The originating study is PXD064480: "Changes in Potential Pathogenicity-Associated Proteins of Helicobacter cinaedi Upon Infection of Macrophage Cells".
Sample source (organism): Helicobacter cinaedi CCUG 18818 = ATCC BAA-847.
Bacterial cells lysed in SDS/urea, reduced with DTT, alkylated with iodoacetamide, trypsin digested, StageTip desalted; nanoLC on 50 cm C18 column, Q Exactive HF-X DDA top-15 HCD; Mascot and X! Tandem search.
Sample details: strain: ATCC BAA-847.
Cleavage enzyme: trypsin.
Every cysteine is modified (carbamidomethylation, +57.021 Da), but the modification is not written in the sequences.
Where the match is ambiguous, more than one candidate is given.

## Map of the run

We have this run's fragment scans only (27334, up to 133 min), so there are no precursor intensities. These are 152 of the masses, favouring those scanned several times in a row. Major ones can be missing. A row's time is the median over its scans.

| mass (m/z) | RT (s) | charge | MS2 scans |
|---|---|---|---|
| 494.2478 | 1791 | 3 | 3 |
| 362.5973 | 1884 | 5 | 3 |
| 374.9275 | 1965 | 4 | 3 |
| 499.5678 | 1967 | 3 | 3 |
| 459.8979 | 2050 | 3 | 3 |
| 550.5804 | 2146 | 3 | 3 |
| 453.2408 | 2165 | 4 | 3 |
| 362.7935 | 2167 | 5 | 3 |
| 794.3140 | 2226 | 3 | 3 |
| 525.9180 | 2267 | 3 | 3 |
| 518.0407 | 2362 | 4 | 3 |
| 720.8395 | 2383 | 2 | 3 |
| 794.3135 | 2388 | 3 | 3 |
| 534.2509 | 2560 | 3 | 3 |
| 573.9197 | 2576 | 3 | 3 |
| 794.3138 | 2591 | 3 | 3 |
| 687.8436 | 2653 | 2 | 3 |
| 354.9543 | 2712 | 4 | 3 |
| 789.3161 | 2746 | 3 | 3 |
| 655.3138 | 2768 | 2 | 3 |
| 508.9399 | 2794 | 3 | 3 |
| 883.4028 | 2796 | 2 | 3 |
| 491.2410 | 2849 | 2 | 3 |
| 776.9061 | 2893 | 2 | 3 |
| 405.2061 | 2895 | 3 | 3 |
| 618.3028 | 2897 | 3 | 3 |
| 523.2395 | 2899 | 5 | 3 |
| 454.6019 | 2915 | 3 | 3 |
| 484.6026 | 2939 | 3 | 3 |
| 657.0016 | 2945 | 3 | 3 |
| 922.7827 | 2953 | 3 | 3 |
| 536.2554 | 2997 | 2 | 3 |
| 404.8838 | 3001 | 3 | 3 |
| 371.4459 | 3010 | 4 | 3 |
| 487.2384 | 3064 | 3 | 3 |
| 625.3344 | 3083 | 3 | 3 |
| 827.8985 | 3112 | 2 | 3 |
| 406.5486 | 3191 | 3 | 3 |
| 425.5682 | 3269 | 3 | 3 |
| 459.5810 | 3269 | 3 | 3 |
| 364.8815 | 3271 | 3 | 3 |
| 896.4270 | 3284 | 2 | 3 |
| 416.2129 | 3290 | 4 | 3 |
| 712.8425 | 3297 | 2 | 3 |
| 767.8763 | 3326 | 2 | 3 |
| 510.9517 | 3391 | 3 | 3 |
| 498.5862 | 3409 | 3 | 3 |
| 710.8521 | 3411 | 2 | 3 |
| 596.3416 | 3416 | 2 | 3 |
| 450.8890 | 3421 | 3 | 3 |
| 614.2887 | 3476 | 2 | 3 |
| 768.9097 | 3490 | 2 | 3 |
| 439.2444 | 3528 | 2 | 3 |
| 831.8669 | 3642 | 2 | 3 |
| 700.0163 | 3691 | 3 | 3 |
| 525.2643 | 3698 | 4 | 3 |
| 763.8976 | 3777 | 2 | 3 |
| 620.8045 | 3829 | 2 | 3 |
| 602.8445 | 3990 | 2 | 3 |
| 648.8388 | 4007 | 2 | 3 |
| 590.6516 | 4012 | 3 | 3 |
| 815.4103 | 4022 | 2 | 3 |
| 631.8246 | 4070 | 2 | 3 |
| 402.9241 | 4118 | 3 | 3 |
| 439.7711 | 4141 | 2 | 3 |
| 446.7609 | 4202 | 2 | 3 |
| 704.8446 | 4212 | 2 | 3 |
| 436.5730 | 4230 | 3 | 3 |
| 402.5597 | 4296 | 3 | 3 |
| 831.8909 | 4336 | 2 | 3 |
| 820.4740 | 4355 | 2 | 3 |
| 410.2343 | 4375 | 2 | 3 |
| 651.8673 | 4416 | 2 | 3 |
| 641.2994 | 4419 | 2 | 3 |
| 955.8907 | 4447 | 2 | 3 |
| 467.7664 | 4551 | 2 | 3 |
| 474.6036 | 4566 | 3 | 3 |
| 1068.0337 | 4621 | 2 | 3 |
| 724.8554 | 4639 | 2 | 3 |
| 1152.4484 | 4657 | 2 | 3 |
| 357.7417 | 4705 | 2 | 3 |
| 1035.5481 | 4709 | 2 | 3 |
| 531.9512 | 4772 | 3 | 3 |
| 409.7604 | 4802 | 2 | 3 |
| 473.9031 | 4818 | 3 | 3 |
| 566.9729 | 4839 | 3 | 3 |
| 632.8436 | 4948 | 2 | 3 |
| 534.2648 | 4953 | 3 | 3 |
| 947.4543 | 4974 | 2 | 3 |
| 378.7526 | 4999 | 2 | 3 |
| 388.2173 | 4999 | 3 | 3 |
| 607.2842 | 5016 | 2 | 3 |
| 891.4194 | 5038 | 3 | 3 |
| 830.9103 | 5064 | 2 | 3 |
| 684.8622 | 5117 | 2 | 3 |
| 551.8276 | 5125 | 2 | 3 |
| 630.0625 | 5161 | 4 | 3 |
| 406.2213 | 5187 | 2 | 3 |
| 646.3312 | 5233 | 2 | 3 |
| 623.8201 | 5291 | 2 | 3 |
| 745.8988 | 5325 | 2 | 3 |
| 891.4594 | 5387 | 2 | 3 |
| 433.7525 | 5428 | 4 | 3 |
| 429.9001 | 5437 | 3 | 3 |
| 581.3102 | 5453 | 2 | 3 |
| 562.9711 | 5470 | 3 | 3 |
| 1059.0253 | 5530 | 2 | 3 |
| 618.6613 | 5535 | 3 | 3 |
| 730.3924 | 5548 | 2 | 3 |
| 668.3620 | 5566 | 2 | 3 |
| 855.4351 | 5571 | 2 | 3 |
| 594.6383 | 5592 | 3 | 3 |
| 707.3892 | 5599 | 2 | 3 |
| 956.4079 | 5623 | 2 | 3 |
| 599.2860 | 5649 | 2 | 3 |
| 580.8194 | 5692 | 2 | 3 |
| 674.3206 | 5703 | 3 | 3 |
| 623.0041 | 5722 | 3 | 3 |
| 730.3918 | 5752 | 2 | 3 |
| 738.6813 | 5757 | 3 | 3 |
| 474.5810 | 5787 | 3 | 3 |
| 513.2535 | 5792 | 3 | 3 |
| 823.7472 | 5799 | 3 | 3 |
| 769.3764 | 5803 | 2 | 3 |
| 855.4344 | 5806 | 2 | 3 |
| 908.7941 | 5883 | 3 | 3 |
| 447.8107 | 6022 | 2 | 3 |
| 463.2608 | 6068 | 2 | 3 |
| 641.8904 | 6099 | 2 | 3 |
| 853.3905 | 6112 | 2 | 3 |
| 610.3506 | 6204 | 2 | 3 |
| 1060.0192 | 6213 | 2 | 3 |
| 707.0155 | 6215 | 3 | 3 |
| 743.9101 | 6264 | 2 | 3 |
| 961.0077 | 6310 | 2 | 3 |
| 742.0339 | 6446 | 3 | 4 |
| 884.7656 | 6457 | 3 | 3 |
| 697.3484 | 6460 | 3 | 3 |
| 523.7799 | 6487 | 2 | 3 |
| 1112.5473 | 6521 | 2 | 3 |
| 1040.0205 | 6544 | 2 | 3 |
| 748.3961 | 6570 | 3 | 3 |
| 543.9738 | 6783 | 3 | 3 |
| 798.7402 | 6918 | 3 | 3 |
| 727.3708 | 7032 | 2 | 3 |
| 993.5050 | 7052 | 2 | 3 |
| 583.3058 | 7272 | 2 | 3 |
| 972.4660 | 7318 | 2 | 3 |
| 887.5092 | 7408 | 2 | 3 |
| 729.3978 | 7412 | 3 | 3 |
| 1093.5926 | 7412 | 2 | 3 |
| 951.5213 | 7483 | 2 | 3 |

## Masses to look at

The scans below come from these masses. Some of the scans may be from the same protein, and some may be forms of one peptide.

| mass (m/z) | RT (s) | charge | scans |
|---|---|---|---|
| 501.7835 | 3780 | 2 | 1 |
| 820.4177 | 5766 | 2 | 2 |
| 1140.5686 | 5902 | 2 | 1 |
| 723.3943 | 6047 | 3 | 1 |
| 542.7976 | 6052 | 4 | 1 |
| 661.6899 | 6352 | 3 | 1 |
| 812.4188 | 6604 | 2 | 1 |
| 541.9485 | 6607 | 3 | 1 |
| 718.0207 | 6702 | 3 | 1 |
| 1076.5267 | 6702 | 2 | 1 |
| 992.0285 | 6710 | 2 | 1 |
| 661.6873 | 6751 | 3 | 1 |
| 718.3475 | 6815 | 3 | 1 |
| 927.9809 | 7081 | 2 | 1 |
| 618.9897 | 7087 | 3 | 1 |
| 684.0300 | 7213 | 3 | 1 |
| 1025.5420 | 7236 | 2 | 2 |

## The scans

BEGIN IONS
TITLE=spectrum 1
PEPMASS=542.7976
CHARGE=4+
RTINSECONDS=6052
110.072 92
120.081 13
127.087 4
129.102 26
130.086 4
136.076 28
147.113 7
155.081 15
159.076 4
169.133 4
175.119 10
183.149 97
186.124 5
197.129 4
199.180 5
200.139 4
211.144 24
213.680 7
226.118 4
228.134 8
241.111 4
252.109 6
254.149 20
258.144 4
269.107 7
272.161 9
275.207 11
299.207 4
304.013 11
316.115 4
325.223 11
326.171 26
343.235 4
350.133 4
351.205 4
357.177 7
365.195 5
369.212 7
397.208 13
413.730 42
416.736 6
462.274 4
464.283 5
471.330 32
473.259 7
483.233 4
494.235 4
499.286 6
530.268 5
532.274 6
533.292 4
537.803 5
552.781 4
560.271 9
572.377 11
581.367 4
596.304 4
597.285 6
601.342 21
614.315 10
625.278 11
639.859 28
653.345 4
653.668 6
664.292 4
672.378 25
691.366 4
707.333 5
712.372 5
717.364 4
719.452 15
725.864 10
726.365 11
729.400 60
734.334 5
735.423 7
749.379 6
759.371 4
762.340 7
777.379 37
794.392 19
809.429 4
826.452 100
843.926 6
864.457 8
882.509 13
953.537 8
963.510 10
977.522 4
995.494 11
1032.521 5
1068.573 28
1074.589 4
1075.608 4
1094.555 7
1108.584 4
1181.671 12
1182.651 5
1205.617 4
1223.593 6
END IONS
Best match: GKIAEDYIPLDAYFTPVKK, 99%
From: DNA-directed RNA polymerase subunit alpha (rpoA, A0AAI8QGM9)
Annotation: [(120.081, "imm F"), (129.102, "y1-18"), (130.086, "y1-17"), (136.076, "imm Y"), (147.113, "y1"), (186.124, "b2"), (275.207, "y2"), (299.207, "b3"), (316.115, "internal AED"), (325.223, "internal PVK"), (326.171, "internal PLD"), (350.133, "internal DAY"), (397.208, "internal PLDA"), (471.330, "y4"), (499.286, "b5"), (560.271, "internal PLDAY"), (572.377, "y5"), (596.304, "b6-18"), (597.285, "b6-17"), (614.315, "b6"), (639.859, "y11^2"), (719.452, "y6"), (749.379, "a7"), (759.371, "b7-18"), (777.379, "b7"), (882.509, "y7"), (1068.573, "y9")]

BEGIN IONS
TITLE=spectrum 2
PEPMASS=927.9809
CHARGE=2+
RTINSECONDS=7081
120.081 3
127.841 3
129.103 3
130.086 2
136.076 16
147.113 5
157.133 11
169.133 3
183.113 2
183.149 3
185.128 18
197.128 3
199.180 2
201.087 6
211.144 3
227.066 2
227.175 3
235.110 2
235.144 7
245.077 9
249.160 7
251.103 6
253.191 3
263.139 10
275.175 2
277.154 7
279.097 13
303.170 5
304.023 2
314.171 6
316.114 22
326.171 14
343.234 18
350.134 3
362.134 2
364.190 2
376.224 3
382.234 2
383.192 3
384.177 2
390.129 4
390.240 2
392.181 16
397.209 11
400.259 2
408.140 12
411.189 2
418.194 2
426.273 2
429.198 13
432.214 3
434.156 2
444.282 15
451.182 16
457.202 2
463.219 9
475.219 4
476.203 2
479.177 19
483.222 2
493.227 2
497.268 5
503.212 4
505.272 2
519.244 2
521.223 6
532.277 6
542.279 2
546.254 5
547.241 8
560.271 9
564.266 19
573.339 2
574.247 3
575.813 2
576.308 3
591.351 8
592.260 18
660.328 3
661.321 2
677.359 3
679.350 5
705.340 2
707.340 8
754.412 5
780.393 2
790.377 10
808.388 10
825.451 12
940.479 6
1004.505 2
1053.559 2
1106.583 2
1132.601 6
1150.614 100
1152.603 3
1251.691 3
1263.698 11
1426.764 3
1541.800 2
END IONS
Best match: IAEDYIPLDAYFTPVK, 99%
From: DNA-directed RNA polymerase subunit alpha (rpoA, A0AAI8QGM9)
Annotation: [(120.081, "imm F"), (129.103, "y1-18"), (130.086, "y1-17"), (136.076, "imm Y"), (147.113, "y1"), (157.133, "a2"), (169.133, "internal PV-28"), (183.149, "internal IP-28"), (185.128, "b2"), (197.128, "internal PV"), (201.087, "internal AE"), (211.144, "internal IP"), (227.066, "internal ED-18"), (235.110, "internal AY"), (245.077, "internal ED"), (249.160, "internal YI-28"), (251.103, "internal DY-28"), (277.154, "internal YI"), (279.097, "internal DY"), (314.171, "b3"), (316.114, "internal AED"), (326.171, "internal PLD"), (343.234, "y3"), (350.134, "internal DAY"), (390.129, "internal EDY-18"), (392.181, "internal DYI"), (397.209, "internal PLDA"), (408.140, "internal EDY"), (411.189, "b4-18"), (426.273, "y4-18"), (429.198, "b4"), (444.282, "y4"), (463.219, "internal LDAY"), (479.177, "internal AEDY"), (483.222, "internal AYFT"), (521.223, "internal EDYI"), (560.271, "internal PLDAY"), (564.266, "a5"), (573.339, "y5-18"), (574.247, "b5-18"), (575.813, "y10^2"), (591.351, "y5"), (592.260, "b5"), (705.340, "b6"), (707.340, "internal PLDAYF"), (754.412, "y6"), (825.451, "y7"), (940.479, "y8"), (1053.559, "y9"), (1132.601, "y10-18"), (1150.614, "y10"), (1263.698, "y11"), (1426.764, "y12"), (1541.800, "y13")]

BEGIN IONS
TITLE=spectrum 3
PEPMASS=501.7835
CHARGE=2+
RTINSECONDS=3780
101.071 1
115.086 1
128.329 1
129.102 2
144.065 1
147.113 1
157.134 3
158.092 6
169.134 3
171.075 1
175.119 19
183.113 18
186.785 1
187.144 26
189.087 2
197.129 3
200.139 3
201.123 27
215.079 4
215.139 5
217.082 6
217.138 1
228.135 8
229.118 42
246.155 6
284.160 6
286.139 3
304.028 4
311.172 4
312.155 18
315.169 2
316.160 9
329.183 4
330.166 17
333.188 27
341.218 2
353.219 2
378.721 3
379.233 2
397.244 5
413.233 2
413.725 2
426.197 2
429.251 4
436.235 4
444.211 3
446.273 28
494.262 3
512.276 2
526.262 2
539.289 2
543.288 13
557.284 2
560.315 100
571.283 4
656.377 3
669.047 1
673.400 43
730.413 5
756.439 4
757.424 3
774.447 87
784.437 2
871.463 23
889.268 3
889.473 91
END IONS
Best match: IDTLNLSAR, 99%
From: DNA-directed RNA polymerase subunit alpha (rpoA, A0AAI8QGM9)
Annotation: [(158.092, "y1-17"), (175.119, "y1"), (187.144, "internal TL-28"), (189.087, "internal DT-28"), (197.129, "internal TL-18"), (200.139, "internal LN-28"), (201.123, "a2"), (215.139, "internal TL"), (217.082, "internal DT"), (228.135, "internal LN"), (229.118, "b2"), (246.155, "y2"), (311.172, "internal TLN-18"), (312.155, "b3-18"), (315.169, "internal NLS"), (316.160, "y3-17"), (329.183, "internal TLN"), (330.166, "b3"), (333.188, "y3"), (341.218, "internal LNL"), (378.721, "y7-18^2"), (436.235, "y8-18^2"), (444.211, "internal DTLN"), (446.273, "y4"), (543.288, "y5-17"), (560.315, "y5"), (656.377, "y6-17"), (673.400, "y6"), (756.439, "y7-18"), (774.447, "y7"), (871.463, "y8-18"), (889.473, "y8")]

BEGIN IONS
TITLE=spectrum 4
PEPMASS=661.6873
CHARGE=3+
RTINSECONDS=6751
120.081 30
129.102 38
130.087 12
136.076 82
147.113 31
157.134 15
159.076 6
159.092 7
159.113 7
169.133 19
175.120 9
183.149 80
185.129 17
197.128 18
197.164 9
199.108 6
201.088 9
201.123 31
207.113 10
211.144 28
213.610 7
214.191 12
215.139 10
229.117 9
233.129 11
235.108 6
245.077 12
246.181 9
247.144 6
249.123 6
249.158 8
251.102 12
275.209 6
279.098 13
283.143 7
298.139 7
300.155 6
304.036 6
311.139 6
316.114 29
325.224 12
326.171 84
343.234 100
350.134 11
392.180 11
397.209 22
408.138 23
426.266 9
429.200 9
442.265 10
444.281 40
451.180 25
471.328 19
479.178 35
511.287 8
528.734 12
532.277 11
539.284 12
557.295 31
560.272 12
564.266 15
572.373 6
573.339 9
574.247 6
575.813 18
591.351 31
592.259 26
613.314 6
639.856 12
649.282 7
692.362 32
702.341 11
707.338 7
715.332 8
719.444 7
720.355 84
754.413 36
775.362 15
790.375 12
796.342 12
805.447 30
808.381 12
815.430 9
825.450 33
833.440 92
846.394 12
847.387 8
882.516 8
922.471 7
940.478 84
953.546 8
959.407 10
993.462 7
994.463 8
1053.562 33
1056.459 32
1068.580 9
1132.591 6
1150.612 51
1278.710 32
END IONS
Compared with scan 2, the neutral mass is about 128.09 Da heavier. Shared peaks include that scan's b2, b4, b5 and y1. Shifted by that mass: scan 2's y3 to 471.328 (y4 here), y4 to 572.373 (y5 here), y5 to 719.444 (y6 here), y6 to 882.516 (y7 here), y7 to 953.546 (y8 here).
Best match: IAEDYIPLDAYFTPVKK, 99%
From: DNA-directed RNA polymerase subunit alpha (rpoA, A0AAI8QGM9)
Annotation: [(120.081, "imm F"), (129.102, "y1-18"), (130.087, "y1-17"), (136.076, "imm Y"), (147.113, "y1"), (157.134, "a2"), (185.129, "b2"), (275.209, "y2"), (429.200, "b4"), (471.328, "y4"), (564.266, "a5"), (572.373, "y5"), (574.247, "b5-18"), (592.259, "b5"), (639.856, "y11^2"), (719.444, "y6"), (882.516, "y7"), (953.546, "y8"), (1068.580, "y9"), (1278.710, "y11")]

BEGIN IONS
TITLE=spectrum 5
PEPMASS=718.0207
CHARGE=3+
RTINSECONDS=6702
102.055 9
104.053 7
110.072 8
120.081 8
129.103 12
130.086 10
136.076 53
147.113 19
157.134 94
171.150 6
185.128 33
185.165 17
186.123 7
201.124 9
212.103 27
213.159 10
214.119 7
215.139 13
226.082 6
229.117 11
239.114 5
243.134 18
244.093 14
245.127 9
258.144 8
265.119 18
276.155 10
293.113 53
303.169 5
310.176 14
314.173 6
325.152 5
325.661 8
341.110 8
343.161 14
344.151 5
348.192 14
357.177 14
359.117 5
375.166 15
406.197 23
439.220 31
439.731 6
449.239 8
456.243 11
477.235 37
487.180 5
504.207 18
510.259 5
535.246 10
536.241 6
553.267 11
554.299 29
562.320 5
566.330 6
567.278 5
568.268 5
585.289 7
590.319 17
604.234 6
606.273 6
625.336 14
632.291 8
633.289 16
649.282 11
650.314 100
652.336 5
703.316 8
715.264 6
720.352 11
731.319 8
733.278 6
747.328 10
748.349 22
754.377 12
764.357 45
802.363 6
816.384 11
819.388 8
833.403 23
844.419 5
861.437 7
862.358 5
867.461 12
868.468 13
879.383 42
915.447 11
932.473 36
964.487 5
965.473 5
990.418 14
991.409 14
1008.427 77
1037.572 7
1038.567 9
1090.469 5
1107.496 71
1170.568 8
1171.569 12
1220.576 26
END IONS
Best match: AIYEIENVLVEDNPNYEK, 99%
From: DNA-directed RNA polymerase subunit alpha (rpoA, A0AAI8QGM9)
Annotation: [(102.055, "imm E"), (129.103, "y1-18"), (130.086, "y1-17"), (136.076, "imm Y"), (147.113, "y1"), (157.134, "a2"), (185.128, "b2"), (185.165, "internal VL-28"), (186.123, "internal NV-28"), (201.124, "internal VE-28"), (212.103, "internal NP"), (213.159, "internal VL"), (214.119, "internal NV"), (215.139, "internal EI-28"), (226.082, "internal EN-18"), (229.117, "internal VE"), (243.134, "internal EI"), (244.093, "internal EN"), (258.144, "y2-18"), (265.119, "internal YE-28"), (276.155, "y2"), (293.113, "internal YE"), (325.152, "internal ENV-18"), (325.661, "y5^2"), (341.110, "internal EDN-18"), (343.161, "internal ENV"), (348.192, "b3"), (357.177, "internal IEN"), (359.117, "internal EDN"), (375.166, "internal PNY"), (406.197, "internal IYE"), (439.220, "y3"), (449.239, "a4"), (456.243, "internal IENV"), (477.235, "b4"), (504.207, "internal PNYE"), (535.246, "y4-18"), (536.241, "y4-17"), (553.267, "y4"), (562.320, "a5"), (590.319, "b5"), (633.289, "y5-17"), (650.314, "y5"), (747.328, "y6-17"), (764.357, "y6"), (816.384, "b7-17"), (833.403, "b7"), (862.358, "y7-17"), (879.383, "y7"), (915.447, "b8-17"), (932.473, "b8"), (990.418, "y8-18"), (991.409, "y8-17"), (1008.427, "y8"), (1090.469, "y9-17"), (1107.496, "y9"), (1220.576, "y10")]
Likely interfering peptide: HTLTLAGNSSMGILEAPFYK/3 at m/z 717.37, with b2 239.114, y2 310.176, y4 554.299, b5 566.330, y5 625.336, y6 754.377, y7 867.461, y9 1037.572

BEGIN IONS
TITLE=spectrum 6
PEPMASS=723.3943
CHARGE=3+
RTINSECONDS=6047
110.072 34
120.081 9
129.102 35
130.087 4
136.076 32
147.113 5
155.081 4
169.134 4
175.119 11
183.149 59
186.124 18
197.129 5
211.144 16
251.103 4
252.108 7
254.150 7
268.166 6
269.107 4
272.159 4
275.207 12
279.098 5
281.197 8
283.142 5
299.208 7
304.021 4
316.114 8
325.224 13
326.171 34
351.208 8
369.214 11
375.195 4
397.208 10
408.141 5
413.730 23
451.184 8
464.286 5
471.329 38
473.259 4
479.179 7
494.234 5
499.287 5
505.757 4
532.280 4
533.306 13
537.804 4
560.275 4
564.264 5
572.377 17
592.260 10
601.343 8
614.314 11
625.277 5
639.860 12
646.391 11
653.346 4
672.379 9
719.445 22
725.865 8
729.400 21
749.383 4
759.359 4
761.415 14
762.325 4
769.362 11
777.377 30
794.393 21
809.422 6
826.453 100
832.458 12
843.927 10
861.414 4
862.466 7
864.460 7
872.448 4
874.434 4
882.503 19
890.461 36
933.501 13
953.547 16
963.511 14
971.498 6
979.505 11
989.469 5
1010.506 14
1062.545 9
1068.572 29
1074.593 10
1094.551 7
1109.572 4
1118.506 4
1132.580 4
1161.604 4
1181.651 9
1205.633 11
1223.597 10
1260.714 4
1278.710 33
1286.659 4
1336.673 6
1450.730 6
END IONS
Same neutral mass as scan 1, at another charge and at about the same time. Recurring here: that scan's y1, y2, y4, y5, y6, y7, y9 and y11^2.
Best match: GKIAEDYIPLDAYFTPVKK, 99%
From: DNA-directed RNA polymerase subunit alpha (rpoA, A0AAI8QGM9)
Annotation: [(120.081, "imm F"), (129.102, "y1-18"), (130.087, "y1-17"), (136.076, "imm Y"), (147.113, "y1"), (169.134, "internal PV-28"), (183.149, "internal IP-28"), (186.124, "b2"), (197.129, "internal PV"), (211.144, "internal IP"), (251.103, "internal DY-28"), (275.207, "y2"), (279.098, "internal DY"), (281.197, "b3-18"), (299.208, "b3"), (316.114, "internal AED"), (325.224, "internal PVK"), (326.171, "internal PLD"), (397.208, "internal PLDA"), (408.141, "internal EDY"), (471.329, "y4"), (479.179, "internal AEDY"), (499.287, "b5"), (560.275, "internal PLDAY"), (572.377, "y5"), (614.314, "b6"), (639.860, "y11^2"), (719.445, "y6"), (749.383, "a7"), (777.377, "b7"), (862.466, "a8"), (872.448, "b8-18"), (882.503, "y7"), (890.461, "b8"), (953.547, "y8"), (1068.572, "y9"), (1181.651, "y10"), (1278.710, "y11"), (1286.659, "b12")]
Likely interfering peptide: AFLNHADIQVETADISLSAR/3 at m/z 724.37, with y1 175.119, y5 533.306, y6 646.391, y7 761.415, b7 769.362, y8 832.458, y9 933.501, b9 1010.506, y10 1062.545, b10 1109.572, y11 1161.604

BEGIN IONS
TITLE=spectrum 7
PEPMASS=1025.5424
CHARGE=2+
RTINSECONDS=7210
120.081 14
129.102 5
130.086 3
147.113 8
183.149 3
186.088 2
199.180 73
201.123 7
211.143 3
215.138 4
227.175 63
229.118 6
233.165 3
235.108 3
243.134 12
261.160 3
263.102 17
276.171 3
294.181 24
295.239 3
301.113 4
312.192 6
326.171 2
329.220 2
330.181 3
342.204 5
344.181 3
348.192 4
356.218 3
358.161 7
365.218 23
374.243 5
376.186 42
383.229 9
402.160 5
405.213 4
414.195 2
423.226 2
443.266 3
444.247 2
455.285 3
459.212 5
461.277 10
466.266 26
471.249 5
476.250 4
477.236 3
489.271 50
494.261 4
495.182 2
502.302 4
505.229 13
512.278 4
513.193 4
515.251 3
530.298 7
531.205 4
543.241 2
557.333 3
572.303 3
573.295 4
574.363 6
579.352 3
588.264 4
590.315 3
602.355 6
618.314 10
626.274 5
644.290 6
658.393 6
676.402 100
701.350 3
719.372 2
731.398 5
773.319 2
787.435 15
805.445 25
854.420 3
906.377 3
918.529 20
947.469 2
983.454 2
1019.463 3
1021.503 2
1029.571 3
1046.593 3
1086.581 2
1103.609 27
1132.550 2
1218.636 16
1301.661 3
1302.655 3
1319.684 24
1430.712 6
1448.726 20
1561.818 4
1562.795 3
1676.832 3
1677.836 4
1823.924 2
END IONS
Best match: IIFDIETDGQIEPLTAFK, 99%
From: DNA-directed RNA polymerase subunit alpha (rpoA, A0AAI8QGM9)
Annotation: [(120.081, "imm F"), (129.102, "y1-18"), (130.086, "y1-17"), (147.113, "y1"), (183.149, "internal PL-28"), (186.088, "internal GQ"), (199.180, "a2"), (201.123, "internal DI-28"), (211.143, "internal PL"), (215.138, "internal LT"), (227.175, "b2"), (229.118, "internal DI"), (233.165, "internal IF-28"), (235.108, "internal FD-28"), (243.134, "internal IE"), (261.160, "internal IF"), (263.102, "internal FD"), (276.171, "y2-18"), (294.181, "y2"), (301.113, "internal DGQ"), (312.192, "internal PLT"), (326.171, "internal IET-18"), (344.181, "internal IET"), (348.192, "y3-17"), (358.161, "internal DIE"), (365.218, "y3"), (374.243, "b3"), (376.186, "internal IFD"), (383.229, "internal PLTA"), (402.160, "internal TDGQ"), (414.195, "internal DGQI"), (461.277, "a4"), (466.266, "y4"), (489.271, "b4"), (505.229, "internal FDIE"), (530.298, "internal PLTAF"), (574.363, "a5"), (579.352, "y5"), (602.355, "b5"), (658.393, "y6-18"), (676.402, "y6"), (731.398, "b6"), (787.435, "y7-18"), (805.445, "y7"), (918.529, "y8"), (947.469, "b8"), (1029.571, "y9-17"), (1046.593, "y9"), (1086.581, "y10-17"), (1103.609, "y10"), (1132.550, "b10"), (1218.636, "y11"), (1302.655, "y12-17"), (1319.684, "y12"), (1430.712, "y13-18"), (1448.726, "y13"), (1561.818, "y14"), (1676.832, "y15"), (1677.836, "y15 iso1")]

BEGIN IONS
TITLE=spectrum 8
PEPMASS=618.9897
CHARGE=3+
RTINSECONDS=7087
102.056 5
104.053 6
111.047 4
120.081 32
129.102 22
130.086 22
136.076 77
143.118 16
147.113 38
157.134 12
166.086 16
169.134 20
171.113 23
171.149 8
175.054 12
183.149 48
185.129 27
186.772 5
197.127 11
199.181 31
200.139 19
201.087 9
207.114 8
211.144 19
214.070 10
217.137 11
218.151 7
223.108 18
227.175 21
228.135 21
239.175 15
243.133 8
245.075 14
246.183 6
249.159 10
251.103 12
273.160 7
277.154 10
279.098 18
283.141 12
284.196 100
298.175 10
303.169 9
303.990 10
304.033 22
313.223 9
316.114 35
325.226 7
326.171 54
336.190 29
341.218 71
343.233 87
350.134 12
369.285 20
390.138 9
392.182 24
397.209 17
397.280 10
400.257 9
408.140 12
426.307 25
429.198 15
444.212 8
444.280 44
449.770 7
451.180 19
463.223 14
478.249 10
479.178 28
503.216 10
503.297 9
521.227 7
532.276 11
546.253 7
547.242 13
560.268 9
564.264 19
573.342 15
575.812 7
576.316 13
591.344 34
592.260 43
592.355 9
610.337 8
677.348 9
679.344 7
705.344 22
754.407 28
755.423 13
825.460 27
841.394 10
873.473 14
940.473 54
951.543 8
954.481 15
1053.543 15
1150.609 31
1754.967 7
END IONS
Same neutral mass as scan 2, in a different charge state and at about the same time. The peaks in common include scan 2's y4, y5, y6, y7, y8, y9, y10 and y10^2.
Best match: IAEDYIPLDAYFTPVK, 99%
From: DNA-directed RNA polymerase subunit alpha (rpoA, A0AAI8QGM9)
Annotation: [(102.056, "imm E"), (120.081, "imm F"), (129.102, "y1-18"), (130.086, "y1-17"), (136.076, "imm Y"), (147.113, "y1"), (157.134, "a2"), (185.129, "b2"), (246.183, "y2"), (298.175, "internal TPV"), (316.114, "internal AED"), (326.171, "internal PLD"), (343.233, "y3"), (350.134, "internal DAY"), (392.182, "internal DYI"), (397.209, "internal PLDA"), (408.140, "internal EDY"), (429.198, "b4"), (444.280, "y4"), (479.178, "internal AEDY"), (560.268, "internal PLDAY"), (564.264, "a5"), (573.342, "y5-18"), (575.812, "y10^2"), (591.344, "y5"), (592.260, "b5"), (677.348, "a6"), (705.344, "b6"), (754.407, "y6"), (825.460, "y7"), (940.473, "y8"), (1053.543, "y9"), (1150.609, "y10")]

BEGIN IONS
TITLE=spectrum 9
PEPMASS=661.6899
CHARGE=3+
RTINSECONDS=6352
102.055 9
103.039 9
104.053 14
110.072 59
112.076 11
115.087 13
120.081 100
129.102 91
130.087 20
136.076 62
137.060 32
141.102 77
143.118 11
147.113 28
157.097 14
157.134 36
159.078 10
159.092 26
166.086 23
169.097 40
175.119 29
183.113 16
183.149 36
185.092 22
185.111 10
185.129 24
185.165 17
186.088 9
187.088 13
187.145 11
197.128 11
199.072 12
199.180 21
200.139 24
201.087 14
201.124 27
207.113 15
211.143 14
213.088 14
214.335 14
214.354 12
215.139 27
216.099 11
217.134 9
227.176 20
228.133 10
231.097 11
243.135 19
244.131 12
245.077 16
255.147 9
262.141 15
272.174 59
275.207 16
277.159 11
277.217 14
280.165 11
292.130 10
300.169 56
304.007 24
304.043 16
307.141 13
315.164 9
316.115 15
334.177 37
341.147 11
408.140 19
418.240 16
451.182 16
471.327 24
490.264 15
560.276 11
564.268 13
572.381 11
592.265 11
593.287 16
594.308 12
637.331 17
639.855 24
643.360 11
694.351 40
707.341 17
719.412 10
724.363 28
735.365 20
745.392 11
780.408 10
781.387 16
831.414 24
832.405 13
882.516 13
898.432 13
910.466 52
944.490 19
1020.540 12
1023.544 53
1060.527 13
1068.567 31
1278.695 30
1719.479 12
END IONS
The same precursor as scan 4, but 7 min earlier. Recurring here: that scan's y1, y2, y4, y5, y7, y9, y11 and y11^2.
Best match: IAEDYIPLDAYFTPVKK, 99%
From: DNA-directed RNA polymerase subunit alpha (rpoA, A0AAI8QGM9)
Annotation: [(102.055, "imm E"), (120.081, "imm F"), (129.102, "y1-18"), (130.087, "y1-17"), (136.076, "imm Y"), (147.113, "y1"), (157.134, "a2"), (185.129, "b2"), (275.207, "y2"), (316.115, "internal AED"), (408.140, "internal EDY"), (471.327, "y4"), (564.268, "a5"), (572.381, "y5"), (592.265, "b5"), (639.855, "y11^2"), (707.341, "internal PLDAYF"), (882.516, "y7"), (910.466, "b16-17^2"), (1068.567, "y9"), (1278.695, "y11")]

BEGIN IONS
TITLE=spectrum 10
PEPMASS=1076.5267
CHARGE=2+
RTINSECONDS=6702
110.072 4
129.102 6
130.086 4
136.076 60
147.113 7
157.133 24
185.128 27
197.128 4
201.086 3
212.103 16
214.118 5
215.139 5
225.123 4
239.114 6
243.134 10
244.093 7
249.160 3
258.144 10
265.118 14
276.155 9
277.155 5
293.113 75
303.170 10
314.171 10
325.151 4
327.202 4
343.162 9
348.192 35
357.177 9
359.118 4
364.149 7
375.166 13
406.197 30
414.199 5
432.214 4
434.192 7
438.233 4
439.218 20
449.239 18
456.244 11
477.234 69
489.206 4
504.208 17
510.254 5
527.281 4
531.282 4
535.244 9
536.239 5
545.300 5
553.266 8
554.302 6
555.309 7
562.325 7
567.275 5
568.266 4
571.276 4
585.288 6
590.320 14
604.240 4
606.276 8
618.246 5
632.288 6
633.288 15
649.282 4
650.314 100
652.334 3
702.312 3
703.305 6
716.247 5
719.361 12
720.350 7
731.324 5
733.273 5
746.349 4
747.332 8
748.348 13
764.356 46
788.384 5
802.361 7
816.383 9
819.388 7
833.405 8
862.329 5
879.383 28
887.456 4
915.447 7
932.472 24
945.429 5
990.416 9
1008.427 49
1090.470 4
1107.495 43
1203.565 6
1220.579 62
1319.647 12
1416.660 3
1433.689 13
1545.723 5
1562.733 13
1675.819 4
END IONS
Same neutral mass as scan 5, in a different charge state and at about the same time. Shared peaks include scan 5's y3, y4, y5, y6, y7, y8, y9 and y10.
Best match: AIYEIENVLVEDNPNYEK, 99%
From: DNA-directed RNA polymerase subunit alpha (rpoA, A0AAI8QGM9)
Annotation: [(129.102, "y1-18"), (130.086, "y1-17"), (136.076, "imm Y"), (147.113, "y1"), (157.133, "a2"), (185.128, "b2"), (212.103, "internal NP"), (214.118, "internal NV"), (215.139, "internal EI-28"), (225.123, "internal EI-18"), (243.134, "internal EI"), (244.093, "internal EN"), (249.160, "internal IY-28"), (258.144, "y2-18"), (265.118, "internal YE-28"), (276.155, "y2"), (277.155, "internal IY"), (293.113, "internal YE"), (325.151, "internal ENV-18"), (327.202, "internal NVL"), (343.162, "internal ENV"), (348.192, "b3"), (357.177, "internal IEN"), (359.118, "internal EDN"), (375.166, "internal PNY"), (406.197, "internal IYE"), (439.218, "y3"), (449.239, "a4"), (456.244, "internal IENV"), (477.234, "b4"), (489.206, "internal NPNY"), (504.208, "internal PNYE"), (536.239, "y4-17"), (553.266, "y4"), (562.325, "a5"), (590.320, "b5"), (633.288, "y5-17"), (650.314, "y5"), (719.361, "b6"), (746.349, "y6-18"), (747.332, "y6-17"), (764.356, "y6"), (816.383, "b7-17"), (833.405, "b7"), (879.383, "y7"), (915.447, "b8-17"), (932.472, "b8"), (990.416, "y8-18"), (1008.427, "y8"), (1090.470, "y9-17"), (1107.495, "y9"), (1220.579, "y10"), (1319.647, "y11"), (1416.660, "y12-17"), (1433.689, "y12"), (1562.733, "y13"), (1675.819, "y14")]

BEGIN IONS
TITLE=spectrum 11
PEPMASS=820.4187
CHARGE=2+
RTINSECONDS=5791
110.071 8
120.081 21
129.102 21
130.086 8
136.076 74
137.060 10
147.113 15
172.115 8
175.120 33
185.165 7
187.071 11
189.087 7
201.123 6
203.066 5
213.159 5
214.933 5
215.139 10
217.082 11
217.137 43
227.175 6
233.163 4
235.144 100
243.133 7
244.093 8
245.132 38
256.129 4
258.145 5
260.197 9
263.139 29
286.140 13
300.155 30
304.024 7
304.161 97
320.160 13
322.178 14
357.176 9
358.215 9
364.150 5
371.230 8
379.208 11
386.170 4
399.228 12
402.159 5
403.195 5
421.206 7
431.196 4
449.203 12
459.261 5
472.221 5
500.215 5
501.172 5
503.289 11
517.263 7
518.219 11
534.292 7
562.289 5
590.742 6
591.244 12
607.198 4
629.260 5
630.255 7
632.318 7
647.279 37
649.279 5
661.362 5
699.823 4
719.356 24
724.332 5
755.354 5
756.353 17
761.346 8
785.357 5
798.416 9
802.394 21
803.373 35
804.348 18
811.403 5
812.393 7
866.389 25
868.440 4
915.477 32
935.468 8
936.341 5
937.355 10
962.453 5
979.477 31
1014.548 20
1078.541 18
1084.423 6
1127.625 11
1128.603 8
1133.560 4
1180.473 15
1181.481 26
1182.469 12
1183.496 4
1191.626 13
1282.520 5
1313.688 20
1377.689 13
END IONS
Best match: YVGELVIM(+15.99)SENELK, 99%
From: DNA-directed RNA polymerase subunit alpha (rpoA, A0AAI8QGM9)
Annotation: [(129.102, "y1-18"), (130.086, "y1-17"), (136.076, "imm Y"), (147.113, "y1"), (235.144, "a2"), (245.132, "b2-18"), (260.197, "y2"), (263.139, "b2"), (286.140, "internal VGE"), (300.155, "internal GEL"), (320.160, "b3"), (357.176, "internal NEL"), (371.230, "y3-18"), (421.206, "a4"), (431.196, "b4-18"), (449.203, "b4"), (503.289, "y4"), (534.292, "a5"), (562.289, "b5"), (632.318, "y5"), (661.362, "b6"), (719.356, "y6"), (802.394, "y7-64"), (811.403, "prec-18^2"), (866.389, "y7"), (915.477, "y8-64"), (962.453, "y8-17"), (979.477, "y8"), (1014.548, "y9-64"), (1078.541, "y9"), (1127.625, "y10-64"), (1191.626, "y10"), (1313.688, "y12-64"), (1377.689, "y12")]

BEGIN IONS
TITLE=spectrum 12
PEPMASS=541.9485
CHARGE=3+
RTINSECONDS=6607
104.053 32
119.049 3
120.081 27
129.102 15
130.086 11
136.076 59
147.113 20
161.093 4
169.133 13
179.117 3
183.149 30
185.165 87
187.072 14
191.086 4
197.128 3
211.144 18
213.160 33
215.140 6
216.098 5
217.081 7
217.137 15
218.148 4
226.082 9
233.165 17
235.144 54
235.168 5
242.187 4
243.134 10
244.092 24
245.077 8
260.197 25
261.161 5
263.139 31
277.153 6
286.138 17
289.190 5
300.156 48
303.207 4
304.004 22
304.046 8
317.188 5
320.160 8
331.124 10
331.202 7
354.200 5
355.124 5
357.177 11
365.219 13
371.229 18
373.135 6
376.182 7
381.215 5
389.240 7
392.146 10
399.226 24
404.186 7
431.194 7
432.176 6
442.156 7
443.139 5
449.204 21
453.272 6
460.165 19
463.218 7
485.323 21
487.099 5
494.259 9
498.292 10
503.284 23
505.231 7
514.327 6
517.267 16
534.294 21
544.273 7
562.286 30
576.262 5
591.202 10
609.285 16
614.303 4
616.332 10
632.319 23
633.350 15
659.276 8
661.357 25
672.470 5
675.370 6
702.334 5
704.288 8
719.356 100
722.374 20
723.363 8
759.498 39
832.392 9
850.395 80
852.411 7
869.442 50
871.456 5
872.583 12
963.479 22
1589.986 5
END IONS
Against scan 11, this peptide measures about 16.00 Da lighter. Recurring here: that scan's b4, b5, b6, y1, y2, y4, y5 and y6. Shifted by that mass: scan 11's y7 to 850.395, y8 to 963.479.
Best match: YVGELVIMSENELK, 99%
From: DNA-directed RNA polymerase subunit alpha (rpoA, A0AAI8QGM9)
Annotation: [(104.053, "imm M"), (129.102, "y1-18"), (130.086, "y1-17"), (136.076, "imm Y"), (147.113, "y1"), (187.072, "internal GE"), (215.140, "internal EL-28"), (216.098, "internal EN-28"), (217.081, "internal SE"), (226.082, "internal EN-18"), (235.144, "a2"), (242.187, "y2-18"), (243.134, "internal EL"), (244.092, "internal EN"), (260.197, "y2"), (263.139, "b2"), (286.138, "internal VGE"), (300.156, "internal GEL"), (320.160, "b3"), (331.124, "internal SEN"), (355.124, "internal ENE-18"), (357.177, "internal NEL"), (371.229, "y3-18"), (373.135, "internal ENE"), (389.240, "y3"), (399.226, "internal VGEL"), (431.194, "b4-18"), (449.204, "b4"), (460.165, "internal SENE"), (503.284, "y4"), (534.294, "a5"), (544.273, "b5-18"), (562.286, "b5"), (632.319, "y5"), (661.357, "b6"), (702.334, "y6-17"), (719.356, "y6"), (722.374, "y13-17^2"), (832.392, "y7-18"), (850.395, "y7"), (963.479, "y8")]
Likely interfering peptide: VIFLDEFAK/2 at m/z 541.30, with b2 213.160, y2 218.148, y3 365.219, y4 494.259, y5 609.285, y7 869.442

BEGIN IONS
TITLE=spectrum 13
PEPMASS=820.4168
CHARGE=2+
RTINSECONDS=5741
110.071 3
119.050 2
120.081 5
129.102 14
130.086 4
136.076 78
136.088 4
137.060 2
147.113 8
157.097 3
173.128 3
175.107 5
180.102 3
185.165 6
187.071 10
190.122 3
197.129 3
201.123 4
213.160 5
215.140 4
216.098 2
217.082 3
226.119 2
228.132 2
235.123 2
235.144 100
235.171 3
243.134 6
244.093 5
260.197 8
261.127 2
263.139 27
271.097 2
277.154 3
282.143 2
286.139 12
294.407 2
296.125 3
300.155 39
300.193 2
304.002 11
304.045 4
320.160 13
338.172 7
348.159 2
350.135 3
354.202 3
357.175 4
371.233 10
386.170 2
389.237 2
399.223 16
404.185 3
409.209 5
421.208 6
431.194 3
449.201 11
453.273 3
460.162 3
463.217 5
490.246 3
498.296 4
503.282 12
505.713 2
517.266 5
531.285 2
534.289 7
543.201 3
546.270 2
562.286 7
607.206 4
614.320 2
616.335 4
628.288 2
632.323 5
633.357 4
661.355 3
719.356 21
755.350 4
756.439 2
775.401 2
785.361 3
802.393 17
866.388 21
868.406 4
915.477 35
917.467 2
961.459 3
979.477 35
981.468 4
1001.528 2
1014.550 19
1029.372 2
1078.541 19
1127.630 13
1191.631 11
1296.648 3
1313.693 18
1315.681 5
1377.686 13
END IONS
Same precursor as scan 11. Recurring here: scan 11's y4, y5, y6, y7, y8, y9, y10 and y12.
Best match: YVGELVIM(+15.99)SENELK, 99%
From: DNA-directed RNA polymerase subunit alpha (rpoA, A0AAI8QGM9)
Annotation: [(129.102, "y1-18"), (130.086, "y1-17"), (136.076, "imm Y"), (147.113, "y1"), (157.097, "internal VG"), (185.165, "internal LV-28"), (187.071, "internal GE"), (213.160, "internal LV"), (215.140, "internal EL-28"), (216.098, "internal EN-28"), (217.082, "internal SE"), (235.144, "a2"), (243.134, "internal EL"), (244.093, "internal EN"), (260.197, "y2"), (261.127, "internal IM(+15.99)"), (263.139, "b2"), (282.143, "internal GEL-18"), (286.139, "internal VGE"), (300.155, "internal GEL"), (320.160, "b3"), (348.159, "internal IM(+15.99)S"), (357.175, "internal NEL"), (371.233, "y3-18"), (389.237, "y3"), (399.223, "internal VGEL"), (421.208, "a4"), (431.194, "b4-18"), (449.201, "b4"), (490.246, "y8^2"), (503.282, "y4"), (534.289, "a5"), (562.286, "b5"), (614.320, "y5-18"), (632.323, "y5"), (633.357, "a6"), (661.355, "b6"), (719.356, "y6"), (756.439, "b7-18"), (802.393, "y7-64"), (866.388, "y7"), (915.477, "y8-64"), (961.459, "y8-18"), (979.477, "y8"), (1014.550, "y9-64"), (1078.541, "y9"), (1127.630, "y10-64"), (1191.631, "y10"), (1313.693, "y12-64"), (1377.686, "y12")]

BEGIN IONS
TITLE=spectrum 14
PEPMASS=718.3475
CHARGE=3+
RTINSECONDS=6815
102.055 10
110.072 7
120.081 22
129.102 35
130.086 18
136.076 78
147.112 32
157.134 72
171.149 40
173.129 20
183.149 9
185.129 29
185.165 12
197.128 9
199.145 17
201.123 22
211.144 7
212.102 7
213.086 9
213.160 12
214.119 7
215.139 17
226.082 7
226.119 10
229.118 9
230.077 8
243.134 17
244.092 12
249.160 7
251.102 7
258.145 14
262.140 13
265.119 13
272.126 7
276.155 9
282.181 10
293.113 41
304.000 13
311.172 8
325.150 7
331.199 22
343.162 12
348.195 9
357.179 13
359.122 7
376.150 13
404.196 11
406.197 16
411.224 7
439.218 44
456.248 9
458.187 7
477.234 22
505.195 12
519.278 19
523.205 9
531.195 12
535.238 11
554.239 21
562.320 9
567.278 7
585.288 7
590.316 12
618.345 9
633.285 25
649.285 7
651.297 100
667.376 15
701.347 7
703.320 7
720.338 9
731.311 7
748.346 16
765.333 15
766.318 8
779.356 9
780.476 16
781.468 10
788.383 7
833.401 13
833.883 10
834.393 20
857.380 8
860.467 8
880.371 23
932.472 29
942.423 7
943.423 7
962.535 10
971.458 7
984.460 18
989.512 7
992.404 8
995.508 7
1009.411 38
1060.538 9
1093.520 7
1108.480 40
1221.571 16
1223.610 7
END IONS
Relative to scan 5, the neutral mass is about 0.98 Da heavier. The peaks in common include scan 5's b3, b4, b5, b7, b8, y1, y2 and y3. Shifted by that mass: that scan's y4 to 554.239, y5 to 651.297, y6 to 765.333, y7 to 880.371, y8 to 1009.411.
Best match: AIYEIENVLVEDNPN(+0.98)YEK, 99%
From: DNA-directed RNA polymerase subunit alpha (rpoA, A0AAI8QGM9)
Annotation: [(102.055, "imm E"), (129.102, "y1-18"), (130.086, "y1-17"), (136.076, "imm Y"), (147.112, "y1"), (157.134, "a2"), (185.129, "b2"), (185.165, "internal VL-28"), (201.123, "internal VE-28"), (212.102, "internal NP"), (213.086, "internal PN(+0.98)"), (213.160, "internal VL"), (214.119, "internal NV"), (215.139, "internal EI-28"), (226.082, "internal EN-18"), (229.118, "internal VE"), (230.077, "internal DN"), (243.134, "internal EI"), (244.092, "internal EN"), (258.145, "y2-18"), (265.119, "internal YE-28"), (276.155, "y2"), (293.113, "internal YE"), (325.150, "internal ENV-18"), (343.162, "internal ENV"), (348.195, "b3"), (357.179, "internal IEN"), (359.122, "internal EDN"), (376.150, "internal PN(+0.98)Y"), (406.197, "internal IYE"), (439.218, "y3"), (456.248, "internal IENV"), (458.187, "internal VEDN"), (477.234, "b4"), (505.195, "internal PN(+0.98)YE"), (519.278, "internal IYEI"), (535.238, "internal YEIE"), (554.239, "y4"), (562.320, "a5"), (590.316, "b5"), (633.285, "y5-18"), (651.297, "y5"), (701.347, "b6-18"), (765.333, "y6"), (833.401, "b7"), (880.371, "y7"), (932.472, "b8"), (1009.411, "y8"), (1108.480, "y9"), (1221.571, "y10")]

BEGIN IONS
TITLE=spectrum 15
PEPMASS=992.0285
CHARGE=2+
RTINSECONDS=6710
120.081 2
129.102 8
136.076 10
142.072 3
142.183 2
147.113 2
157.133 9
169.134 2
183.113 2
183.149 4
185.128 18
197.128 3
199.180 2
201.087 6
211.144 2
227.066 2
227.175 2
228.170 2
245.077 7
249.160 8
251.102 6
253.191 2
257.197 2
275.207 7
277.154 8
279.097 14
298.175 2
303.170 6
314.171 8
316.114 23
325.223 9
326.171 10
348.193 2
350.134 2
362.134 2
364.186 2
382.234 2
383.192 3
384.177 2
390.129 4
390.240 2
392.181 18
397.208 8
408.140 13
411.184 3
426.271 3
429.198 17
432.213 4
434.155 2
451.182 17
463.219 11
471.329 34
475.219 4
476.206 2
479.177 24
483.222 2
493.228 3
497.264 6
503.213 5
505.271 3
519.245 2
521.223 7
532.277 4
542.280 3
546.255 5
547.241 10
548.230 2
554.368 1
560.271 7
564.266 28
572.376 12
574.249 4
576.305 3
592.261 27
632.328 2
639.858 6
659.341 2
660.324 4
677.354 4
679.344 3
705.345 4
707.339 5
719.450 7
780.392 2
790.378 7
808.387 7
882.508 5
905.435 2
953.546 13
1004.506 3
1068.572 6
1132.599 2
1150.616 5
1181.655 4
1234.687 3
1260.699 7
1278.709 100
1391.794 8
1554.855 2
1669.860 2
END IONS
Same neutral mass as scan 4, in a different charge state. The peaks in common include scan 4's y4, y5, y6, y7, y8, y9, y11 and y11^2.
Best match: IAEDYIPLDAYFTPVKK, 99%
From: DNA-directed RNA polymerase subunit alpha (rpoA, A0AAI8QGM9)
Annotation: [(120.081, "imm F"), (129.102, "y1-18"), (136.076, "imm Y"), (147.113, "y1"), (157.133, "a2"), (169.134, "internal PV-28"), (183.149, "internal IP-28"), (185.128, "b2"), (197.128, "internal PV"), (201.087, "internal AE"), (211.144, "internal IP"), (227.066, "internal ED-18"), (228.170, "internal VK"), (245.077, "internal ED"), (249.160, "internal YI-28"), (251.102, "internal DY-28"), (257.197, "y2-18"), (275.207, "y2"), (277.154, "internal YI"), (279.097, "internal DY"), (298.175, "internal TPV"), (314.171, "b3"), (316.114, "internal AED"), (325.223, "internal PVK"), (326.171, "internal PLD"), (350.134, "internal DAY"), (390.129, "internal EDY-18"), (392.181, "internal DYI"), (397.208, "internal PLDA"), (408.140, "internal EDY"), (411.184, "b4-18"), (426.271, "internal TPVK"), (429.198, "b4"), (463.219, "internal LDAY"), (471.329, "y4"), (479.177, "internal AEDY"), (483.222, "internal AYFT"), (521.223, "internal EDYI"), (554.368, "y5-18"), (560.271, "internal PLDAY"), (564.266, "a5"), (572.376, "y5"), (574.249, "b5-18"), (592.261, "b5"), (639.858, "y11^2"), (677.354, "a6"), (705.345, "b6"), (707.339, "internal PLDAYF"), (719.450, "y6"), (882.508, "y7"), (953.546, "y8"), (1068.572, "y9"), (1181.655, "y10"), (1260.699, "y11-18"), (1278.709, "y11"), (1391.794, "y12"), (1554.855, "y13")]

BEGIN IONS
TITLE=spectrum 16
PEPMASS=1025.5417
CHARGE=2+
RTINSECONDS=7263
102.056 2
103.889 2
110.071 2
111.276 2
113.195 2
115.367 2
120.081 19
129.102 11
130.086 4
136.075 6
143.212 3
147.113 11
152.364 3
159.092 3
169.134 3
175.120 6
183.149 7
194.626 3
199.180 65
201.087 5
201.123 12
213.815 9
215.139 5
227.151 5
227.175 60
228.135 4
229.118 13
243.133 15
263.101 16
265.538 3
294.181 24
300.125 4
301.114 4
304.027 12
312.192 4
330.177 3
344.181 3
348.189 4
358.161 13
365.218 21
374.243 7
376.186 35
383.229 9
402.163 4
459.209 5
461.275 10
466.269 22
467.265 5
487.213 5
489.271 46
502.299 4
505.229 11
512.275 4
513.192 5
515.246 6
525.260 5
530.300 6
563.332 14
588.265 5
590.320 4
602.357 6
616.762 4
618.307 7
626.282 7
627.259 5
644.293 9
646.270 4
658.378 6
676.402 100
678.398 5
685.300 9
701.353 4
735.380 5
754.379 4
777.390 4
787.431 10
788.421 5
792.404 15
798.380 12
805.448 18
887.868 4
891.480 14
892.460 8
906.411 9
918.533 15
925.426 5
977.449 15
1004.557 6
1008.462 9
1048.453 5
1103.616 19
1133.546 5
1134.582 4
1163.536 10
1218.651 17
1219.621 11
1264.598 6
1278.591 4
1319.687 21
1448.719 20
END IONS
The same precursor as scan 7. Shared peaks include that scan's y4, y6, y7, y8, y10, y11, y12 and y13.
Best match: IIFDIETDGQIEPLTAFK, 99%
From: DNA-directed RNA polymerase subunit alpha (rpoA, A0AAI8QGM9)
Annotation: [(102.056, "imm E"), (120.081, "imm F"), (129.102, "y1-18"), (130.086, "y1-17"), (147.113, "y1"), (199.180, "a2"), (201.123, "internal DI-28"), (215.139, "internal LT"), (227.175, "b2"), (229.118, "internal DI"), (243.133, "internal IE"), (263.101, "internal FD"), (294.181, "y2"), (301.114, "internal DGQ"), (312.192, "internal PLT"), (344.181, "internal IET"), (348.189, "y3-17"), (358.161, "internal DIE"), (365.218, "y3"), (374.243, "b3"), (376.186, "internal IFD"), (383.229, "internal PLTA"), (402.163, "internal TDGQ"), (459.209, "internal DIET"), (461.275, "a4"), (466.269, "y4"), (489.271, "b4"), (505.229, "internal FDIE"), (530.300, "internal PLTAF"), (602.357, "b5"), (676.402, "y6"), (787.431, "y7-18"), (788.421, "y7-17"), (805.448, "y7"), (918.533, "y8"), (1103.616, "y10"), (1218.651, "y11"), (1319.687, "y12"), (1448.719, "y13")]

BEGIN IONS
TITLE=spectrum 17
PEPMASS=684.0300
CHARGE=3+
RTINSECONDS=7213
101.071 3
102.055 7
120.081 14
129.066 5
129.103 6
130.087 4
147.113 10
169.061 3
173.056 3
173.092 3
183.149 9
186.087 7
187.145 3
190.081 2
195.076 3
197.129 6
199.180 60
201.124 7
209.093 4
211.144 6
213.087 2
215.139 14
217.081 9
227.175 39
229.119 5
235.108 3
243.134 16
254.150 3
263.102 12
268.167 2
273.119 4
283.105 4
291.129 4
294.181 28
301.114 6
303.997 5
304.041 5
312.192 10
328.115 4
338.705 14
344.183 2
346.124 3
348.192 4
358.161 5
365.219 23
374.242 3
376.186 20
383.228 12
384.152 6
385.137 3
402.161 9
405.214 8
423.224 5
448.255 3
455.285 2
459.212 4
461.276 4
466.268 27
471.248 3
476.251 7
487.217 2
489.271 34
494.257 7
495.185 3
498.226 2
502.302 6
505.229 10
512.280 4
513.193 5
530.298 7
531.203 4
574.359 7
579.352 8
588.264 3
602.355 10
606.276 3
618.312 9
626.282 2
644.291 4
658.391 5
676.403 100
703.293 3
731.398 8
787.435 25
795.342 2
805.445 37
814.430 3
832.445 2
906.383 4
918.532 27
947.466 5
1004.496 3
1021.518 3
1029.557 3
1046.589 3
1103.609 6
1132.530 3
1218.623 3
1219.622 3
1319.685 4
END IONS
The same neutral mass as scan 16, at another charge. Recurring here: scan 16's y2, y3, y4, y6, y7, y8, y10 and y12.
Best match: IIFDIETDGQIEPLTAFK, 99%
From: DNA-directed RNA polymerase subunit alpha (rpoA, A0AAI8QGM9)
Annotation: [(101.071, "imm Q"), (102.055, "imm E"), (120.081, "imm F"), (129.103, "y1-18"), (130.087, "y1-17"), (147.113, "y1"), (173.056, "internal DG"), (173.092, "internal TA"), (183.149, "internal PL-28"), (186.087, "internal GQ"), (187.145, "internal LT-28"), (197.129, "internal LT-18"), (199.180, "a2"), (201.124, "internal DI-28"), (211.144, "internal PL"), (215.139, "internal LT"), (217.081, "internal TD"), (227.175, "b2"), (229.119, "internal DI"), (235.108, "internal FD-28"), (243.134, "internal IE"), (263.102, "internal FD"), (294.181, "y2"), (301.114, "internal DGQ"), (312.192, "internal PLT"), (328.115, "internal ETD-18"), (338.705, "y6^2"), (344.183, "internal IET"), (346.124, "internal ETD"), (348.192, "y3-17"), (358.161, "internal DIE"), (365.219, "y3"), (374.242, "b3"), (376.186, "internal IFD"), (383.228, "internal PLTA"), (402.161, "internal TDGQ"), (448.255, "y4-18"), (461.276, "a4"), (466.268, "y4"), (489.271, "b4"), (505.229, "internal FDIE"), (530.298, "internal PLTAF"), (574.359, "a5"), (579.352, "y5"), (602.355, "b5"), (658.391, "y6-18"), (676.403, "y6"), (731.398, "b6"), (787.435, "y7-18"), (805.445, "y7"), (814.430, "b7-18"), (832.445, "b7"), (918.532, "y8"), (947.466, "b8"), (1004.496, "b9"), (1029.557, "y9-17"), (1046.589, "y9"), (1103.609, "y10"), (1319.685, "y12")]

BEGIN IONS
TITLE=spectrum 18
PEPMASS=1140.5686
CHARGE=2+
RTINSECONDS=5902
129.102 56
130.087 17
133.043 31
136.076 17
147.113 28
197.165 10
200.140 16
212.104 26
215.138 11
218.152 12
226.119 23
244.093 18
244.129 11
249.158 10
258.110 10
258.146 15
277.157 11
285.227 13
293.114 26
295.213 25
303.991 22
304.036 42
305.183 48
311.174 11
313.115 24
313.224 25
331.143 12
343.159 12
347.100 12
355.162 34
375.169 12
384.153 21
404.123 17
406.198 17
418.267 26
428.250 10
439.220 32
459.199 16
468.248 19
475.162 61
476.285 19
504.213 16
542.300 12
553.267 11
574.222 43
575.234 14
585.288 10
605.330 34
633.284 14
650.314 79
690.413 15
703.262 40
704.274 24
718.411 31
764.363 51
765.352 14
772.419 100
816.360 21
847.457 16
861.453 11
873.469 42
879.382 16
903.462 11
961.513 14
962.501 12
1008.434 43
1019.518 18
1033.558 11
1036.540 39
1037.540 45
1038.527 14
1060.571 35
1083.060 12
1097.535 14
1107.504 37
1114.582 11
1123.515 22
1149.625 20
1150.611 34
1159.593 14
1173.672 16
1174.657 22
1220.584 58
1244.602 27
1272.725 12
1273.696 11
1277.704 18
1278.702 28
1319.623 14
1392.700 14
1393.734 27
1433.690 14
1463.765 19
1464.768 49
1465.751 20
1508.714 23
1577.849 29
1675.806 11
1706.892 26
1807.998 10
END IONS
Against scan 5, this peptide measures about 128.08 Da heavier. Recurring here: scan 5's y3, y4, y5, y6, y7, y8, y9 and y10. Shifted by that mass: scan 5's b3 to 476.285 (b4 here), b4 to 605.330 (b5 here), b5 to 718.411 (b6 here), b8 to 1060.571 (b9 here).
Best match: KAIYEIENVLVEDNPNYEK, 90%
From: DNA-directed RNA polymerase subunit alpha (rpoA, A0AAI8QGM9)
Annotation: [(129.102, "y1-18"), (130.087, "y1-17"), (136.076, "imm Y"), (147.113, "y1"), (200.140, "b2"), (258.146, "y2-18"), (285.227, "a3"), (295.213, "b3-18"), (313.224, "b3"), (343.159, "internal ENV"), (375.169, "internal PNY"), (406.198, "internal IYE"), (439.220, "y3"), (476.285, "b4"), (504.213, "internal PNYE"), (553.267, "y4"), (605.330, "b5"), (633.284, "y5-17"), (650.314, "y5"), (718.411, "b6"), (764.363, "y6"), (847.457, "b7"), (879.382, "y7"), (961.513, "b8"), (1008.434, "y8"), (1060.571, "b9"), (1107.504, "y9"), (1173.672, "b10"), (1220.584, "y10"), (1272.725, "b11"), (1319.623, "y11"), (1433.690, "y12"), (1675.806, "y14")]

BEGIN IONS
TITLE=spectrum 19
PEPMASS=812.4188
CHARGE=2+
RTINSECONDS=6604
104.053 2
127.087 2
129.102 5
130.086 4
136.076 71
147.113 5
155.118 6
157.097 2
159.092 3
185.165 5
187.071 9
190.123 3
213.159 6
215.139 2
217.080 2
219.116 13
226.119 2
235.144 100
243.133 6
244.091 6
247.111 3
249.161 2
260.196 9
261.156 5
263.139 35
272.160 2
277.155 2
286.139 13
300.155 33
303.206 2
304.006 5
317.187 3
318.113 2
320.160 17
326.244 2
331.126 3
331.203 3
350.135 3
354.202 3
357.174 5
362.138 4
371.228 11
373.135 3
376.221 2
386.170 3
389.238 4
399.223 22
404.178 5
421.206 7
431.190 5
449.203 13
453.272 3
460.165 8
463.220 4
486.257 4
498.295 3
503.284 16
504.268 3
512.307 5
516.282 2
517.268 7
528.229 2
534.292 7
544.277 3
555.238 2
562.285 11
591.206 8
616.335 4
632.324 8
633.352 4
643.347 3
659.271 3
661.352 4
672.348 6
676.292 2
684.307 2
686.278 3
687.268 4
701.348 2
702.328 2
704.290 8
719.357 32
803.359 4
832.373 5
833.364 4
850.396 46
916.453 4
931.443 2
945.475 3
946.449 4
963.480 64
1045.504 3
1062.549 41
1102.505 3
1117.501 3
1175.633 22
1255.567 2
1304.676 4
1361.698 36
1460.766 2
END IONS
The same neutral mass as scan 12, at another charge and at about the same time. Shared peaks include that scan's y1, y2, y3, y4, y5, y6, y7 and y8.
Best match: YVGELVIMSENELK, 99%
From: DNA-directed RNA polymerase subunit alpha (rpoA, A0AAI8QGM9)
Annotation: [(104.053, "imm M"), (129.102, "y1-18"), (130.086, "y1-17"), (136.076, "imm Y"), (147.113, "y1"), (157.097, "internal VG"), (185.165, "internal LV-28"), (187.071, "internal GE"), (213.159, "internal LV"), (215.139, "internal EL-28"), (217.080, "internal SE"), (235.144, "a2"), (243.133, "internal EL"), (244.091, "internal EN"), (260.196, "y2"), (263.139, "b2"), (286.139, "internal VGE"), (300.155, "internal GEL"), (320.160, "b3"), (326.244, "internal LVI"), (331.126, "internal SEN"), (357.174, "internal NEL"), (371.228, "y3-18"), (373.135, "internal ENE"), (389.238, "y3"), (399.223, "internal VGEL"), (421.206, "a4"), (431.190, "b4-18"), (449.203, "b4"), (460.165, "internal SENE"), (486.257, "y4-17"), (503.284, "y4"), (534.292, "a5"), (544.277, "b5-18"), (562.285, "b5"), (632.324, "y5"), (643.347, "b6-18"), (661.352, "b6"), (672.348, "y12-18^2"), (701.348, "y6-18"), (702.328, "y6-17"), (719.357, "y6"), (833.364, "y7-17"), (850.396, "y7"), (945.475, "y8-18"), (946.449, "y8-17"), (963.480, "y8"), (1062.549, "y9"), (1175.633, "y10"), (1304.676, "y11"), (1361.698, "y12"), (1460.766, "y13")]

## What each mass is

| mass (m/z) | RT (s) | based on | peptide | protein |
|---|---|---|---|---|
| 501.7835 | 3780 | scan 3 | IDTLNLSAR | rpoA |
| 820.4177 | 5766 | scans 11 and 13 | YVGELVIM(+15.99)SENELK | rpoA |
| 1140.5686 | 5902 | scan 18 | KAIYEIENVLVEDNPNYEK | rpoA |
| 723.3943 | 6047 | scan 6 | GKIAEDYIPLDAYFTPVKK | rpoA |
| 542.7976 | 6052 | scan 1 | GKIAEDYIPLDAYFTPVKK | rpoA |
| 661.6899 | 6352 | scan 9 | IAEDYIPLDAYFTPVKK | rpoA |
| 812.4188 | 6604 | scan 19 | YVGELVIMSENELK | rpoA |
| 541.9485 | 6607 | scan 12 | YVGELVIMSENELK | rpoA |
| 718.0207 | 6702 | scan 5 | AIYEIENVLVEDNPNYEK | rpoA |
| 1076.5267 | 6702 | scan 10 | AIYEIENVLVEDNPNYEK | rpoA |
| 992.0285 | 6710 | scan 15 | IAEDYIPLDAYFTPVKK | rpoA |
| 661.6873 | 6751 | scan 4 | IAEDYIPLDAYFTPVKK | rpoA |
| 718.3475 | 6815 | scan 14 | AIYEIENVLVEDNPN(+0.98)YEK | rpoA |
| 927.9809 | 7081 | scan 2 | IAEDYIPLDAYFTPVK | rpoA |
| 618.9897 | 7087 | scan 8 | IAEDYIPLDAYFTPVK | rpoA |
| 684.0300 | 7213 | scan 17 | IIFDIETDGQIEPLTAFK | rpoA |
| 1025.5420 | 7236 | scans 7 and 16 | IIFDIETDGQIEPLTAFK | rpoA |

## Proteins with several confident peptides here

- Scans 1, 2, 3, 4, 5, 6, 7, 8, 9, 10, 11, 12, 13, 14, 15, 16, 17, 18 and 19: 8 peptides of DNA-directed RNA polymerase subunit alpha (rpoA, A0AAI8QGM9). These scans cover residues 160-214, 255-263 and 275-288 of its 334 residues.